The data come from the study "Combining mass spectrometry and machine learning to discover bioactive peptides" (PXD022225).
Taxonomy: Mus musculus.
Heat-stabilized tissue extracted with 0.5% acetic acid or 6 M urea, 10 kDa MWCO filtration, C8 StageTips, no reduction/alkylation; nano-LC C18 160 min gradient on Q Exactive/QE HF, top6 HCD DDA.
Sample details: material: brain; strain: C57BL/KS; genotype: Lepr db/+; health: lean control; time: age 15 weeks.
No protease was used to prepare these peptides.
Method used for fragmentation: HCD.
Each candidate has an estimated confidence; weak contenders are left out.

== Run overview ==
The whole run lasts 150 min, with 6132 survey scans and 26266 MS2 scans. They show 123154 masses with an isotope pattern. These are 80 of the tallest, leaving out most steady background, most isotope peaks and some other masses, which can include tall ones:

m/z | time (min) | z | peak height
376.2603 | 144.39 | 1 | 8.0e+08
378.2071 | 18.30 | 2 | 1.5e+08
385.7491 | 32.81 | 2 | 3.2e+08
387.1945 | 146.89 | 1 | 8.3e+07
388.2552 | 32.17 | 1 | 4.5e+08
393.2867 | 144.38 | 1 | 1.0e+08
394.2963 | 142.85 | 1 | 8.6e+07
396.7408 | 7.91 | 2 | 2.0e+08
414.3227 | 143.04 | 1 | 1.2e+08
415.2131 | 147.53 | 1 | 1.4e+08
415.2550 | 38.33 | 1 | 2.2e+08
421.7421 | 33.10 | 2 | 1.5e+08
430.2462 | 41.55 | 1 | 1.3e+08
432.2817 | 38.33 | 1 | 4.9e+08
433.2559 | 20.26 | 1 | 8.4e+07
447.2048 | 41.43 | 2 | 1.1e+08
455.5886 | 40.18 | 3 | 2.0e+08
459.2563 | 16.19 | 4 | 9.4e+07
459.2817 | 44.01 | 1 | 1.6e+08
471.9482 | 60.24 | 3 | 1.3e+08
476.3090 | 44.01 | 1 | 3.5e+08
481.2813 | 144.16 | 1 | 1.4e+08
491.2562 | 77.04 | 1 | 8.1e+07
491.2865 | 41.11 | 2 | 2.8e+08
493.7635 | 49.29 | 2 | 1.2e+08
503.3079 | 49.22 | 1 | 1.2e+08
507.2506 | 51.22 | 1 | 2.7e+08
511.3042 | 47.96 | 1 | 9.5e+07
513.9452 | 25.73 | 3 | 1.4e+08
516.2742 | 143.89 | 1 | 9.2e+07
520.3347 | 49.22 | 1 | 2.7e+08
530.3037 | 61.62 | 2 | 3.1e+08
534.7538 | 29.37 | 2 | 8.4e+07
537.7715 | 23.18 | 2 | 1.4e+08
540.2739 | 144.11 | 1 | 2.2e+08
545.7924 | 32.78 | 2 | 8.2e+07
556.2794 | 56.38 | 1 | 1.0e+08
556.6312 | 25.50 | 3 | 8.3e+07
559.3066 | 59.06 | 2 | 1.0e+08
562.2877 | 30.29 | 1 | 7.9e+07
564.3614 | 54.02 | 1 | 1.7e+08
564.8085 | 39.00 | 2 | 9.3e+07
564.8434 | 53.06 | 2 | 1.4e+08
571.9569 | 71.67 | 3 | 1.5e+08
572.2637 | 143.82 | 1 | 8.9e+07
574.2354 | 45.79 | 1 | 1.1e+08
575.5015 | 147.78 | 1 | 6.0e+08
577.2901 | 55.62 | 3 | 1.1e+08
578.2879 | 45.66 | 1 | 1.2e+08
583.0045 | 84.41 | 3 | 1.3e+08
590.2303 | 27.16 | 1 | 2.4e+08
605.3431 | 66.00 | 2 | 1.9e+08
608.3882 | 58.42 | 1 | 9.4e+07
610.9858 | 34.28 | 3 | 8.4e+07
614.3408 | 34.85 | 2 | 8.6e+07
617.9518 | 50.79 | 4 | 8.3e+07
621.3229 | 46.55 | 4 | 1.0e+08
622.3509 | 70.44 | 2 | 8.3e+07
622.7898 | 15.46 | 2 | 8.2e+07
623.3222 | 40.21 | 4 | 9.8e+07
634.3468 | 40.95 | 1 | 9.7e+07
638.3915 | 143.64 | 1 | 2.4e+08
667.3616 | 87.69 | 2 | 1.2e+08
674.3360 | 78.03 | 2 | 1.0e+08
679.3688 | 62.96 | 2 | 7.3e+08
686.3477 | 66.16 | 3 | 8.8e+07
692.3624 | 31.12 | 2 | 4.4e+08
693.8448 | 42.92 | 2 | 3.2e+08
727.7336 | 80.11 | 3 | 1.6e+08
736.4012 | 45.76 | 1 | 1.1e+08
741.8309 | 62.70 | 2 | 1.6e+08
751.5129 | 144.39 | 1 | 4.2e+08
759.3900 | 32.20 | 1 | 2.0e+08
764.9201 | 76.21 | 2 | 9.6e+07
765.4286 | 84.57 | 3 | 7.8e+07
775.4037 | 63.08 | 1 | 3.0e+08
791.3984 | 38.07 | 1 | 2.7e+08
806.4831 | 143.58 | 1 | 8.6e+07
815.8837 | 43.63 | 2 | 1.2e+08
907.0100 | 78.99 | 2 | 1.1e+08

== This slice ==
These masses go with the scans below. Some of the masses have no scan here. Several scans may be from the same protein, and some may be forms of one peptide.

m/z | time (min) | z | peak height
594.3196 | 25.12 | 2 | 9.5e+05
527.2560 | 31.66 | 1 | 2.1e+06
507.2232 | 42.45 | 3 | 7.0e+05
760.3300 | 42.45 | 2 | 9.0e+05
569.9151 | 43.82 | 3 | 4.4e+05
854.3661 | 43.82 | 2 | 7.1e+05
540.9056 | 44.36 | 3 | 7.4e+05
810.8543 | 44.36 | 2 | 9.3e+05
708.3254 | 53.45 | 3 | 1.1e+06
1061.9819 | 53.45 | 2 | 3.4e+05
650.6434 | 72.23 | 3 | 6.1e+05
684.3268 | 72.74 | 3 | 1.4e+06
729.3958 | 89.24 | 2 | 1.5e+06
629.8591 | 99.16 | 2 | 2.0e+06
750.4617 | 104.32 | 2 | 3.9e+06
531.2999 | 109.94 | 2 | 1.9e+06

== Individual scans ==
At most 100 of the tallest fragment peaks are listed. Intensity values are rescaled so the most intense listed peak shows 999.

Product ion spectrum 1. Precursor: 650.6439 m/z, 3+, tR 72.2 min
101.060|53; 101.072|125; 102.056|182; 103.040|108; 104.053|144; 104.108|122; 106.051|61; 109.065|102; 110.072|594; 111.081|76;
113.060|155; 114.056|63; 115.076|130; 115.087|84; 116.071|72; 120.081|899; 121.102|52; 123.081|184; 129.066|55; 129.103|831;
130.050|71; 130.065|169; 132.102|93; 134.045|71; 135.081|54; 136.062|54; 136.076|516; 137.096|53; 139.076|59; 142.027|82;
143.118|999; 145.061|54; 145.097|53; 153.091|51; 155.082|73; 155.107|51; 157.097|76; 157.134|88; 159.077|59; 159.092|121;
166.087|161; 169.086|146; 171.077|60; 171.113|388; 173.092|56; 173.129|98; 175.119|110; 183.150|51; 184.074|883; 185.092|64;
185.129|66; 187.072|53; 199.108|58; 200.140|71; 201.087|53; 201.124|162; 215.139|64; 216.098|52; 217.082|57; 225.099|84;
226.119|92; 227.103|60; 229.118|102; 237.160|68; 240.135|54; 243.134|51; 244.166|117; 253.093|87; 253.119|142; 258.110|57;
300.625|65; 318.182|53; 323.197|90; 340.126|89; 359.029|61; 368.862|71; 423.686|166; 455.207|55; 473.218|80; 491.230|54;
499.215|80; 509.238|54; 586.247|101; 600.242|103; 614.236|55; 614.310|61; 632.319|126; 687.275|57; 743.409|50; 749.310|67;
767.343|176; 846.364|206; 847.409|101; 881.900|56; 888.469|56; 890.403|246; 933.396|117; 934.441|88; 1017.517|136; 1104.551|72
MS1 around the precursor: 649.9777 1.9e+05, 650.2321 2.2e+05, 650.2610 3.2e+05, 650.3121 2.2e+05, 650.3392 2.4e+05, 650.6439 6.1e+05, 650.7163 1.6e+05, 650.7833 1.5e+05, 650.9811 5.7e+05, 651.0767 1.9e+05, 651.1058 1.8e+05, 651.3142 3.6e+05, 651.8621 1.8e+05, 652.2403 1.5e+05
Labelled peaks: a2 143.12; imm(F) 120.08; imm(H) 110.07; imm(Y) 136.08; b2 171.11; y14 2+ 890.40; y7 846.36; imm(E) 102.06; y7 2+ 423.69; b8 1017.52; imm(W) 159.09; y8 933.40; internal PYSHD 600.24; y2-H2O 229.12; y5 586.25; internal SHD 340.13; y4 499.22; b9 1104.55; y1 134.05; y6 749.31; b7 888.47; b3 318.18
Assignment: AVFLRDWESPYSHDLD - very strong, 99%
From: 5'-3' exonuclease PLD3 (Pld3, O35405)

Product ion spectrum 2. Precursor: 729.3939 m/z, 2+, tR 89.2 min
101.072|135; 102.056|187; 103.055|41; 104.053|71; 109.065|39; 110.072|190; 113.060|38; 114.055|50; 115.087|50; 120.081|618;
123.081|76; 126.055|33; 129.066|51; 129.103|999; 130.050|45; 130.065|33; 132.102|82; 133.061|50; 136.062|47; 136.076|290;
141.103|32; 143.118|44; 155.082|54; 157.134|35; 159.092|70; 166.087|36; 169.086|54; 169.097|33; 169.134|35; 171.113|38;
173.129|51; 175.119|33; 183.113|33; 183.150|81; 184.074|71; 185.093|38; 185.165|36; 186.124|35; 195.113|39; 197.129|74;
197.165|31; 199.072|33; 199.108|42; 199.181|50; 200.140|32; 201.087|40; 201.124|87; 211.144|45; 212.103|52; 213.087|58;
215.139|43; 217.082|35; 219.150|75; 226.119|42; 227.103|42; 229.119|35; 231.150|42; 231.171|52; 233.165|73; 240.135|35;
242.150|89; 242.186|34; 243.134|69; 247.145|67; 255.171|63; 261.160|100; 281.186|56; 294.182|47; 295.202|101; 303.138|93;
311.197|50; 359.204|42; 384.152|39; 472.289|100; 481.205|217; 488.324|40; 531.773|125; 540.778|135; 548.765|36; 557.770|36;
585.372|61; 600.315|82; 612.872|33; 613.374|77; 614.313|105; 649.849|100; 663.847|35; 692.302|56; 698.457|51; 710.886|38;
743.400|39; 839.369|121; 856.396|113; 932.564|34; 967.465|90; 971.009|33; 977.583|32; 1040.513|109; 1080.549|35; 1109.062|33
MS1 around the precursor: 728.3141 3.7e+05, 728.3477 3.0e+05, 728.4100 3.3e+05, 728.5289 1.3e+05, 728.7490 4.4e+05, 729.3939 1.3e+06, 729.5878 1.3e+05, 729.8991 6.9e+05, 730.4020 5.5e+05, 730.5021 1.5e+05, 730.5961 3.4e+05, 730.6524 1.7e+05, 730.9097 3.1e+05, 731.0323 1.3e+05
Labelled peaks: imm(F) 120.08; b5 481.21; b10 2+ 540.78; b10-H2O 2+ 531.77; b8 839.37; b11 2+ 614.31; b9 967.47; y1 132.10; b7 692.30; y2 231.17; internal KLFV 488.32; internal PNGD 384.15; b2 195.11; b12 2+ 663.85; b10 1080.55; y8 977.58
Assignment: PPNGDPNFKLFVI - very strong, 99%
From: Far upstream element-binding protein 2 (Khsrp, Q3U0V1)

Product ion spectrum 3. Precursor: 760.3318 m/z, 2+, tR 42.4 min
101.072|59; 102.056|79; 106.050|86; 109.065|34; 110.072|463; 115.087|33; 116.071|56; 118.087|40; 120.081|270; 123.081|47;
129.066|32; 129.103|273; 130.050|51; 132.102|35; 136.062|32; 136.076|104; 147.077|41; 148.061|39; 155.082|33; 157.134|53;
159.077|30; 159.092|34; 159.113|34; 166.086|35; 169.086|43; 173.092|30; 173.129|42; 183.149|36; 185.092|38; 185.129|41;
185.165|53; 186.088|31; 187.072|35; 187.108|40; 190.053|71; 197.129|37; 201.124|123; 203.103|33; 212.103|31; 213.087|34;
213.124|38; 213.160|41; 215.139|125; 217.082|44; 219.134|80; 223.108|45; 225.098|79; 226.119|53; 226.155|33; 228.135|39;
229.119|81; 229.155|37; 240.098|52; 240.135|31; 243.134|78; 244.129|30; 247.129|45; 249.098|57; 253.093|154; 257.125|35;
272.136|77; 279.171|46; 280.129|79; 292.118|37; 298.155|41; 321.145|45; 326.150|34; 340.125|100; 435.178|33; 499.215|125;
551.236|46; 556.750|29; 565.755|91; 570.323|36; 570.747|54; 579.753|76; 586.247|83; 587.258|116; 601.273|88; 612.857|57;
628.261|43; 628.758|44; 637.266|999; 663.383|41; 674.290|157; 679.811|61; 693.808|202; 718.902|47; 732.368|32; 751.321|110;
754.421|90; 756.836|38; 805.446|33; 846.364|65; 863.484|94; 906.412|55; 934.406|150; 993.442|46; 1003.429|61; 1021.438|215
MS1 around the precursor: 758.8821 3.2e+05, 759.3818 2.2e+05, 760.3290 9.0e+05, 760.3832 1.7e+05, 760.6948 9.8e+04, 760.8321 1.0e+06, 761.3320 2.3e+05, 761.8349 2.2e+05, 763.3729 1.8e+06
Relative to scan 1, this peptide measures about 430.26 Da lighter. Shared peaks include scan 1's y4, y5 and y7. Moved by the same mass: that scan's b8 to 587.26 (b4 here), b9 to 674.29 (b5 here).
Labelled peaks: b10 2+ 637.27; imm(H) 110.07; b8 1021.44; b11 2+ 693.81; b5 674.29; internal HD 253.09; b7 934.41; y4 499.22; b4 587.26; p-H2O 2+ 751.32; imm(Y) 136.08; internal SHD 340.13; y5 586.25; y2-H2O 229.12; imm(E) 102.06; internal SH 225.10; b2 272.14; b9 2+ 579.75; y7 846.36; b8-H2O 1003.43; a7 906.41; b9-H2O 2+ 570.75; a8 993.44; y2 247.13; b10-NH3 2+ 628.76; internal ES 217.08; b10-H2O 2+ 628.26; internal SP 185.09; imm(W) 159.09
Assignment: RDWESPYSHDLD - very strong, 99%
From: 5'-3' exonuclease PLD3 (Pld3, O35405)

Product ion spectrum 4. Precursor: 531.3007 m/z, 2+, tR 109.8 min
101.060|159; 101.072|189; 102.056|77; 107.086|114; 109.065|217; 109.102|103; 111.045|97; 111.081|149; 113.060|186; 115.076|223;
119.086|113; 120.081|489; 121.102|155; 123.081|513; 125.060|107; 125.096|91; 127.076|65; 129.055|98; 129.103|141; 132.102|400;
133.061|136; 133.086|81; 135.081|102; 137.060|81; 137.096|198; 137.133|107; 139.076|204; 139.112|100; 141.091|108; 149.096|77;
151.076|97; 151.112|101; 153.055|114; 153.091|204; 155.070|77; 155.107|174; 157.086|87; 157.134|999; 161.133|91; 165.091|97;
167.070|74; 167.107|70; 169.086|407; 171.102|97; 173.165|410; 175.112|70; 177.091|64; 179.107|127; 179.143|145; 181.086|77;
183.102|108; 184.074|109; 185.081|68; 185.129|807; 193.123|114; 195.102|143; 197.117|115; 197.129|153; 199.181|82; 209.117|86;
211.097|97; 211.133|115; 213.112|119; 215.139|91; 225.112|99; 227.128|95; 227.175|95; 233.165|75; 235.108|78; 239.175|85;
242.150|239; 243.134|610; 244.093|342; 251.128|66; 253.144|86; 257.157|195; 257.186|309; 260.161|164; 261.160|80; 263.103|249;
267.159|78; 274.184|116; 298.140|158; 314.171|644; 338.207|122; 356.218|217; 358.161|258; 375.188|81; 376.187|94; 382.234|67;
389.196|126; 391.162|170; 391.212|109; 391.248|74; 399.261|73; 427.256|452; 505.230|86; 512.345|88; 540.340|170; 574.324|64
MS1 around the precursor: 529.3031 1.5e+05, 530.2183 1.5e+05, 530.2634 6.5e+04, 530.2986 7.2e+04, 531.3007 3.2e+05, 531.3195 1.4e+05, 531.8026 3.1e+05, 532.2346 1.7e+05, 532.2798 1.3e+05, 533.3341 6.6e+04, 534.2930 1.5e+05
Labelled peaks: a2 157.13; b2 185.13; b3 314.17; y2-NH3 243.13; imm(F) 120.08; b4 427.26; y1 132.10; y3-NH3 358.16; y2-H2O 242.15; internal LEL 356.22; imm(Q) 101.07; b5 540.34; internal FDQ 391.16; y2 260.16; internal LEL-H2O 338.21; internal LFD 376.19; a5 512.35; y4-NH3 505.23; y3 375.19; imm(E) 102.06; a4 399.26
Assignment: ALELLFDQL - very strong, 99%
From: Protein-L-isoaspartate(D-aspartate) O-methyltransferase (Pcmt1, P23506)

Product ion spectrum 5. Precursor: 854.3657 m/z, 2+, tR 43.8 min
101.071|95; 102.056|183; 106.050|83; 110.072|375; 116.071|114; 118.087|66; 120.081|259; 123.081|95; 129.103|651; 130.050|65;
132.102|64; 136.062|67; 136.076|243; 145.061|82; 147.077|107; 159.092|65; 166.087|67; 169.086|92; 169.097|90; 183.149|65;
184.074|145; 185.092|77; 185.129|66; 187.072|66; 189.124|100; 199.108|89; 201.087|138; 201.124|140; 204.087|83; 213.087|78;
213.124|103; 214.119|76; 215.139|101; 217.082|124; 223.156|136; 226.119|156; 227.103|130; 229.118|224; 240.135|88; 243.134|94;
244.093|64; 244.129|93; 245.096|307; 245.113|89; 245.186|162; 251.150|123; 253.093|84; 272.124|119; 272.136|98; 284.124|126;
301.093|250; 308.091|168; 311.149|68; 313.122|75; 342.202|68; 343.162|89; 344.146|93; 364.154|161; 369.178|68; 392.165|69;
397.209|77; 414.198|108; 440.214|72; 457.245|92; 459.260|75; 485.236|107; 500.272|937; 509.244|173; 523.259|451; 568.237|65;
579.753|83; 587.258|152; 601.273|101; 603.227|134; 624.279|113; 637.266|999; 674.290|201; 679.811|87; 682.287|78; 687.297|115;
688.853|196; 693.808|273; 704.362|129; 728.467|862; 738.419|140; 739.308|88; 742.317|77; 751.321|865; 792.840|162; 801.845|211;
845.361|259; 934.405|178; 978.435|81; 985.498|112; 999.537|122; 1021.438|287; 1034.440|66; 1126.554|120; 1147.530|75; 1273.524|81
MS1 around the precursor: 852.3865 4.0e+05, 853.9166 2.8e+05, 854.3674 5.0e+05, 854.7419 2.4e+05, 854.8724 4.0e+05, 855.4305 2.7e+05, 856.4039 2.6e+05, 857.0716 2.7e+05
Against scan 3, this peptide measures about 188.07 Da heavier. Recurring here: scan 3's b2, b4, b5, b7, b8, b9 2+, b10 2+ and b11 2+. Moved by the same mass: scan 3's y4 to 687.30 (y6 here), y7 to 1034.44 (y9 here).
Labelled peaks: b10 2+ 637.27; b12 2+ 751.32; imm(H) 110.07; b8 1021.44; b11 2+ 693.81; p-H2O 2+ 845.36; imm(Y) 136.08; b13 2+ 801.85; b5 674.29; imm(E) 102.06; b7 934.41; b13-H2O 2+ 792.84; b4 587.26; y6 687.30; b2 272.14; internal DLD 344.15; b9 2+ 579.75; y1 106.05; b10 1273.52; b12-H2O 2+ 742.32; y9 1034.44; imm(W) 159.09
Assignment: RDWESPYSHDLDTS - very strong, 99%
From: 5'-3' exonuclease PLD3 (Pld3, O35405)

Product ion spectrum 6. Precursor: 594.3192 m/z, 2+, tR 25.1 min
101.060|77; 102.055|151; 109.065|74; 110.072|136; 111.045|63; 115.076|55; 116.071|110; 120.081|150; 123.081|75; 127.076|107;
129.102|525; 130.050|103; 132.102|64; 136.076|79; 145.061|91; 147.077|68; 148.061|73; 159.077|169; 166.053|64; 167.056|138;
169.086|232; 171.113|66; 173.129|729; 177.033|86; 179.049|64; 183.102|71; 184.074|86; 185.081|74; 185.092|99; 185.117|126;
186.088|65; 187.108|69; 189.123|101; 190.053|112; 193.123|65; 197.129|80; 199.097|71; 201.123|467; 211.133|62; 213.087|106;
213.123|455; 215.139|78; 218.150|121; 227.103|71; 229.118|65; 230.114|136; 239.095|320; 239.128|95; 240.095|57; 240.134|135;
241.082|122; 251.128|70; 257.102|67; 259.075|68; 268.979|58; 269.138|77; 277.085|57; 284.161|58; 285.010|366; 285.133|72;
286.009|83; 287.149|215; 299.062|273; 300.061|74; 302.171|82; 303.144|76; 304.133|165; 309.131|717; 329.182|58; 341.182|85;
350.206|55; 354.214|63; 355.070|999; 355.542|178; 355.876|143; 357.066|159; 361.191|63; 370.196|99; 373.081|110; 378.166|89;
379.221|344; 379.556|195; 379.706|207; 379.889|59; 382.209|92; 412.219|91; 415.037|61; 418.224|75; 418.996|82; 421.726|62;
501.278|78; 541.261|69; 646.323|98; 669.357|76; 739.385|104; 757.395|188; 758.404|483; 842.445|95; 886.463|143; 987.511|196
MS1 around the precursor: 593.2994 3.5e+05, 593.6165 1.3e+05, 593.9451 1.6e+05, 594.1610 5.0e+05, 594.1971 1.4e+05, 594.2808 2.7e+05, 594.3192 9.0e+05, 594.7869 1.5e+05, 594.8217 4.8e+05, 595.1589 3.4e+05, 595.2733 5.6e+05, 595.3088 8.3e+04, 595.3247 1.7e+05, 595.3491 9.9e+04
Labelled peaks: a2 173.13; y7 758.40; b2 201.12; y7 2+ 379.71; y10 987.51; imm(E) 102.06; y9 886.46; y2 218.15; b5-H2O 412.22; b4-H2O 341.18; b3 302.17; y3-NH3 329.18; b3-H2O 284.16
Assignment: SLTGAPESVQKA - strong, 85%
From: Far upstream element-binding protein 2 (Khsrp, Q3U0V1)

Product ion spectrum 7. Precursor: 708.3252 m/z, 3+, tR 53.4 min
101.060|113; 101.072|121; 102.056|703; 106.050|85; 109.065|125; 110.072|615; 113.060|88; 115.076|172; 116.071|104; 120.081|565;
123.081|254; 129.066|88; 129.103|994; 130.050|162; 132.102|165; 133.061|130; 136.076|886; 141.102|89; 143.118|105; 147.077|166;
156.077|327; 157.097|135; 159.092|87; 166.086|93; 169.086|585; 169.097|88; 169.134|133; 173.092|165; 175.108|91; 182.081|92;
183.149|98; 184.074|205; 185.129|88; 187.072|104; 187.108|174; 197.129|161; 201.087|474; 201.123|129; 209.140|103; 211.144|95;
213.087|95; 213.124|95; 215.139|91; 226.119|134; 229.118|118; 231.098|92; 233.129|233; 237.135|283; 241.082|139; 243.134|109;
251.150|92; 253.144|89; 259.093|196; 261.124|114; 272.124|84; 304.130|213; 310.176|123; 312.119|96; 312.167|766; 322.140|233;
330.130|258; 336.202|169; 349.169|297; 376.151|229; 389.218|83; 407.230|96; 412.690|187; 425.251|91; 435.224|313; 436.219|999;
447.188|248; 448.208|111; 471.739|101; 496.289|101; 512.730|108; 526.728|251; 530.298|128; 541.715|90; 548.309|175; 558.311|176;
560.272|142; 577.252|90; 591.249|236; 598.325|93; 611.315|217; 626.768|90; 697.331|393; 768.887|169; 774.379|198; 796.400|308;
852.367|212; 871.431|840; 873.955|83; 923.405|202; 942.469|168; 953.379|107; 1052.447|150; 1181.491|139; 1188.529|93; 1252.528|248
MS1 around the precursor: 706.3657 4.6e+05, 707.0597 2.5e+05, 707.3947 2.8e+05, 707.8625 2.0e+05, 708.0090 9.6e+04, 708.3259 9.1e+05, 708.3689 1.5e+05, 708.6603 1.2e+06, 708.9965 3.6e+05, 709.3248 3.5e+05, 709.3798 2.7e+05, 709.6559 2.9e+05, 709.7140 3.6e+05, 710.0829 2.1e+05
Labelled peaks: y8 2+ 436.22; a2 129.10; imm(Y) 136.08; y8 871.43; y3 312.17; imm(E) 102.06; imm(H) 110.07; internal PYDAIH 697.33; internal AEE 330.13; b10 2+ 526.73; internal APYD 447.19; b12 1252.53; b11 2+ 591.25; internal PYD 376.15; y6 611.32; b8 852.37; b9 923.41; y7 774.38; y9 942.47; b10 1052.45; internal PYDAI 560.27; b11 1181.49; b2 157.10; y9 2+ 471.74; y5 496.29; internal AEE-H2O 312.12; b12-CH4SO 1188.53; y2 175.11; y4 425.25; b12 2+ 626.77; b3 272.12
Assignment: VGDGRM(ox)GYAEEAPYDAIHVG - very strong, 99%
From: Protein-L-isoaspartate(D-aspartate) O-methyltransferase (Pcmt1, P23506)

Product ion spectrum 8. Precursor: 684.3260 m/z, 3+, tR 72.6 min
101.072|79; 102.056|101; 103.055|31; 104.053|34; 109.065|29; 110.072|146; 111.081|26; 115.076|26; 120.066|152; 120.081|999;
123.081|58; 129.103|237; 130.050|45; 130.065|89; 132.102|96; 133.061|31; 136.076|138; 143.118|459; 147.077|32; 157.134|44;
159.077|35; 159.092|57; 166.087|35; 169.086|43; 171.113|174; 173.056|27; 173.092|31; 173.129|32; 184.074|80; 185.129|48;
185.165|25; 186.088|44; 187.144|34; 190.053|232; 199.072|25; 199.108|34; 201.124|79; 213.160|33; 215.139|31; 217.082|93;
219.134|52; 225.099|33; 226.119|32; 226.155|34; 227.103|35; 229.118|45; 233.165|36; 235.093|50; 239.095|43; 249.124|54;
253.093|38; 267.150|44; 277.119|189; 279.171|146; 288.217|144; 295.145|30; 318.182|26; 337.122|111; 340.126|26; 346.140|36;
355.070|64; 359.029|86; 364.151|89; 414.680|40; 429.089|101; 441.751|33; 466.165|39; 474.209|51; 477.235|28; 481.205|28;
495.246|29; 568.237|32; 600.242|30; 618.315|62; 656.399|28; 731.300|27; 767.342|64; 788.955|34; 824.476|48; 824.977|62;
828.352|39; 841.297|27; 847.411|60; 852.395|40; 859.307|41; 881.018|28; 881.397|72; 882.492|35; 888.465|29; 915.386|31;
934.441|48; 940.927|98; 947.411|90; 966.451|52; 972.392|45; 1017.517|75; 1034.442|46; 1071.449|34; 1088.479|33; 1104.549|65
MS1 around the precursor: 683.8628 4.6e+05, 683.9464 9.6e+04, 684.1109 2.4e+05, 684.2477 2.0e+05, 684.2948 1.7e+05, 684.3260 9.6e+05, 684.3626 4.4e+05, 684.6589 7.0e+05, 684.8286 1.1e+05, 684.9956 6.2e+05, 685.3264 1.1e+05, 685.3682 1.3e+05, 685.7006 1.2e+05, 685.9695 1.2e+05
Compared with scan 1, this peptide measures about 101.05 Da heavier. Shared peaks include that scan's b2, b3, b7, b8 and b9. Moved by the same mass, divided by the ion's charge: that scan's y1 to 235.09 (y2 here), y7 to 947.41 (y8 here), y7 2+ to 474.21 (y8 2+ here), y8 to 1034.44 (y9 here), y14 2+ to 940.93 (y15 2+ here).
Labelled peaks: imm(F) 120.08; a2 143.12; b2 171.11; y1 120.07; imm(H) 110.07; imm(Y) 136.08; y1-H2O 102.06; y15 2+ 940.93; y2-H2O 217.08; y8 947.41; internal DL-CO 201.12; b8 1017.52; b9 1104.55; imm(W) 159.09; b16 2+ 966.45; y8 2+ 474.21; y2 235.09; y9 1034.44; internal DL 229.12; b14 2+ 852.40; internal HD 253.09; internal SH 225.10; internal PYSHD 600.24; b7 888.47; internal HDLD 481.21; internal SHD 340.13; b3 318.18
Assignment: AVFLRDWESPYSHDLDT - very strong, 99%
From: 5'-3' exonuclease PLD3 (Pld3, O35405)

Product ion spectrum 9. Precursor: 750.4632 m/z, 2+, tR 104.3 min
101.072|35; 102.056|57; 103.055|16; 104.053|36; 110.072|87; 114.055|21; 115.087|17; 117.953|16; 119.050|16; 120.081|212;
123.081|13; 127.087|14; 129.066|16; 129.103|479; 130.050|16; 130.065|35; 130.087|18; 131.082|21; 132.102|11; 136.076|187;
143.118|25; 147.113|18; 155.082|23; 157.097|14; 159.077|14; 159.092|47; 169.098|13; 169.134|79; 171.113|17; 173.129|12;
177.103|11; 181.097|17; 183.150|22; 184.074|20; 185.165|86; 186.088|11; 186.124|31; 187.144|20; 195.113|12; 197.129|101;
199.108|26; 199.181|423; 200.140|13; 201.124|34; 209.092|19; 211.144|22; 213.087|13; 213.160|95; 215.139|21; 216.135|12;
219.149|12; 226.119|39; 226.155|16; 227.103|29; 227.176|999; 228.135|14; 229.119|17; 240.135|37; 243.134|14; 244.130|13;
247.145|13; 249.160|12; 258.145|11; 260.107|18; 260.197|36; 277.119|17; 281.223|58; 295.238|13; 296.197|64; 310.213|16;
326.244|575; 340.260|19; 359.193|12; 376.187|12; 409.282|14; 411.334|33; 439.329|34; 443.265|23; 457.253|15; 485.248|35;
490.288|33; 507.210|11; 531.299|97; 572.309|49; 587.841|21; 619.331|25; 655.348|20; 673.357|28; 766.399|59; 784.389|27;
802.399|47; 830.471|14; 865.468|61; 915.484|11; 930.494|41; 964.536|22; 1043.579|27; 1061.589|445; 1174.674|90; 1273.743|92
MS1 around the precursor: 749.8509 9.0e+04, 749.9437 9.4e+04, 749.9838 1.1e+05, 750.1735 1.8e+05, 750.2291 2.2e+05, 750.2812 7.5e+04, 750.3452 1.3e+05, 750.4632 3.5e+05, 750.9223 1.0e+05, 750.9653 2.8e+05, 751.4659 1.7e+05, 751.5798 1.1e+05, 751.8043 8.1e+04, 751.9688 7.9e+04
Labelled peaks: b2 227.18; b3 326.24; y9 1061.59; a2 199.18; imm(F) 120.08; internal PV 197.13; y9 2+ 531.30; internal LV 213.16; y11 1273.74; y10 1174.67; internal LV-CO 185.17; internal PV-CO 169.13; internal PVV 296.20; y7 865.47; y6 766.40; imm(E) 102.06; internal PVVFE 572.31; internal EK-H2O 240.14; y2 260.20; b4 439.33; a4 411.33; y4 490.29; internal PVVFET 673.36; y9-H2O 1043.58; y5 619.33; internal PVVF 443.27; internal LP-CO 183.15; internal LP 211.14; y8 964.54; y10 2+ 587.84; internal FE 277.12; internal VLP 310.21; internal VLPV 409.28; internal VF 247.15; internal VFE 376.19; internal TEK 359.19; internal VF-CO 219.15; internal EK 258.15; y1 132.10; internal FETE 507.21
Assignment: ILVLPVVFETEKL - very strong, 99%
From: Mitochondrial import receptor subunit TOM22 homolog (Tomm22, Q9CPQ3)

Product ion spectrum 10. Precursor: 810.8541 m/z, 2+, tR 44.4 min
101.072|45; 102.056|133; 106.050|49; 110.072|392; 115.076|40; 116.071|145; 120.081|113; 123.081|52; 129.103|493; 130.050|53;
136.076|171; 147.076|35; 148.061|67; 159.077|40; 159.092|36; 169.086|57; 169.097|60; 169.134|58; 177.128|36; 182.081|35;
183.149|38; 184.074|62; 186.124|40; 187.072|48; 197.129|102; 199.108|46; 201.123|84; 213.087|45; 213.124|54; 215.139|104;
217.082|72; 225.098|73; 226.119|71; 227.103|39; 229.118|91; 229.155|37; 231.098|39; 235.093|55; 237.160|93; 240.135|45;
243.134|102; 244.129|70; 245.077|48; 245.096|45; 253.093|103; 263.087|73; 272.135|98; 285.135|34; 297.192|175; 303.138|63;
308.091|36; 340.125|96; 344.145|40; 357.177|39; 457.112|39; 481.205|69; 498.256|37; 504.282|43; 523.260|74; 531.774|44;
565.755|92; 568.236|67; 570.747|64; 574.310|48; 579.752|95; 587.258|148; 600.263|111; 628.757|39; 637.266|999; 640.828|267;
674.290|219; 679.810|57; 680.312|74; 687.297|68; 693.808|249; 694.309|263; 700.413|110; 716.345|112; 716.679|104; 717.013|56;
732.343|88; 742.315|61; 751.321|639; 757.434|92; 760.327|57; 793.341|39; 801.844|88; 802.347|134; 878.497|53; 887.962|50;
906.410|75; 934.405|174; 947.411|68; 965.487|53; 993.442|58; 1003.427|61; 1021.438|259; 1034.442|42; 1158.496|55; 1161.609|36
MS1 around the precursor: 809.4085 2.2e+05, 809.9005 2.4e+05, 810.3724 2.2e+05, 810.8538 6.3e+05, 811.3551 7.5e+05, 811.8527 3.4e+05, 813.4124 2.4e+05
Relative to scan 5, the neutral mass is about 87.02 Da lighter. Shared peaks include that scan's b4, b5, b7, b8, b9 2+, b10 2+, b11 2+ and b12 2+. Moved by the same mass: scan 5's y6 to 600.26 (y5 here), y9 to 947.41 (y8 here).
Labelled peaks: b10 2+ 637.27; b12 2+ 751.32; imm(H) 110.07; b11 2+ 13C 694.31; b8 1021.44; b11 2+ 693.81; b5 674.29; b7 934.41; imm(Y) 136.08; b4 587.26; p-H2O 2+ 13C 802.35; y1-H2O 102.06; y5 600.26; internal HD 253.09; b2 272.14; internal SHD 340.13; b9 2+ 579.75; internal DL 229.12; p-H2O 2+ 801.84; internal DL-CO 201.12; a7 906.41; internal SH 225.10; y2-H2O 217.08; internal HDLD 481.21; y8 947.41; y6 687.30; b9-H2O 2+ 570.75; b12-H2O 2+ 742.32; b8-H2O 1003.43; a8 993.44; b9 1158.50; y2 235.09; y9 1034.44; internal DLD 344.15; b10-NH3 2+ 628.76; imm(W) 159.09
Assignment: RDWESPYSHDLDT - very strong, 99%
From: 5'-3' exonuclease PLD3 (Pld3, O35405)

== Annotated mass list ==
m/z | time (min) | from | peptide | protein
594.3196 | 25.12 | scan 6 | SLTGAPESVQKA | Khsrp
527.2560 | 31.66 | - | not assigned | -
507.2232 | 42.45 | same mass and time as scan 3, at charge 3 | RDWESPYSHDLD | Pld3
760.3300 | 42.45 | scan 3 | RDWESPYSHDLD | Pld3
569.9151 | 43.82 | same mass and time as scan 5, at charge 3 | RDWESPYSHDLDTS | Pld3
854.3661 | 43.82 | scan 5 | RDWESPYSHDLDTS | Pld3
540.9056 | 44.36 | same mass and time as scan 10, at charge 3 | RDWESPYSHDLDT | Pld3
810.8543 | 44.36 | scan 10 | RDWESPYSHDLDT | Pld3
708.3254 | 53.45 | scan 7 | VGDGRM(ox)GYAEEAPYDAIHVG | Pcmt1
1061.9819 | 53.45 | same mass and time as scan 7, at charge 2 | VGDGRM(ox)GYAEEAPYDAIHVG | Pcmt1
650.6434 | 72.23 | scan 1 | AVFLRDWESPYSHDLD | Pld3
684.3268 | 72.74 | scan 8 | AVFLRDWESPYSHDLDT | Pld3
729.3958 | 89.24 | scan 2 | PPNGDPNFKLFVI | Khsrp
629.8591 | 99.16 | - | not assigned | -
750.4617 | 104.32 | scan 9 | ILVLPVVFETEKL | Tomm22
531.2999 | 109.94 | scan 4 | ALELLFDQL | Pcmt1

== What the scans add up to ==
- Scans 1, 3, 5, 8 and 10: 5 peptides of 5'-3' exonuclease PLD3 (Pld3, O35405). These scans cover residues 460-477 of its 488 residues.
- Scans 2 and 6: 2 peptides of Far upstream element-binding protein 2 (Khsrp, Q3U0V1). These scans cover residues 194-205 and 466-478 of its 748 residues.
- Scans 4 and 7: 2 peptides of Protein-L-isoaspartate(D-aspartate) O-methyltransferase (Pcmt1, P23506). These scans cover residues 68-76 and 140-159 of its 227 residues.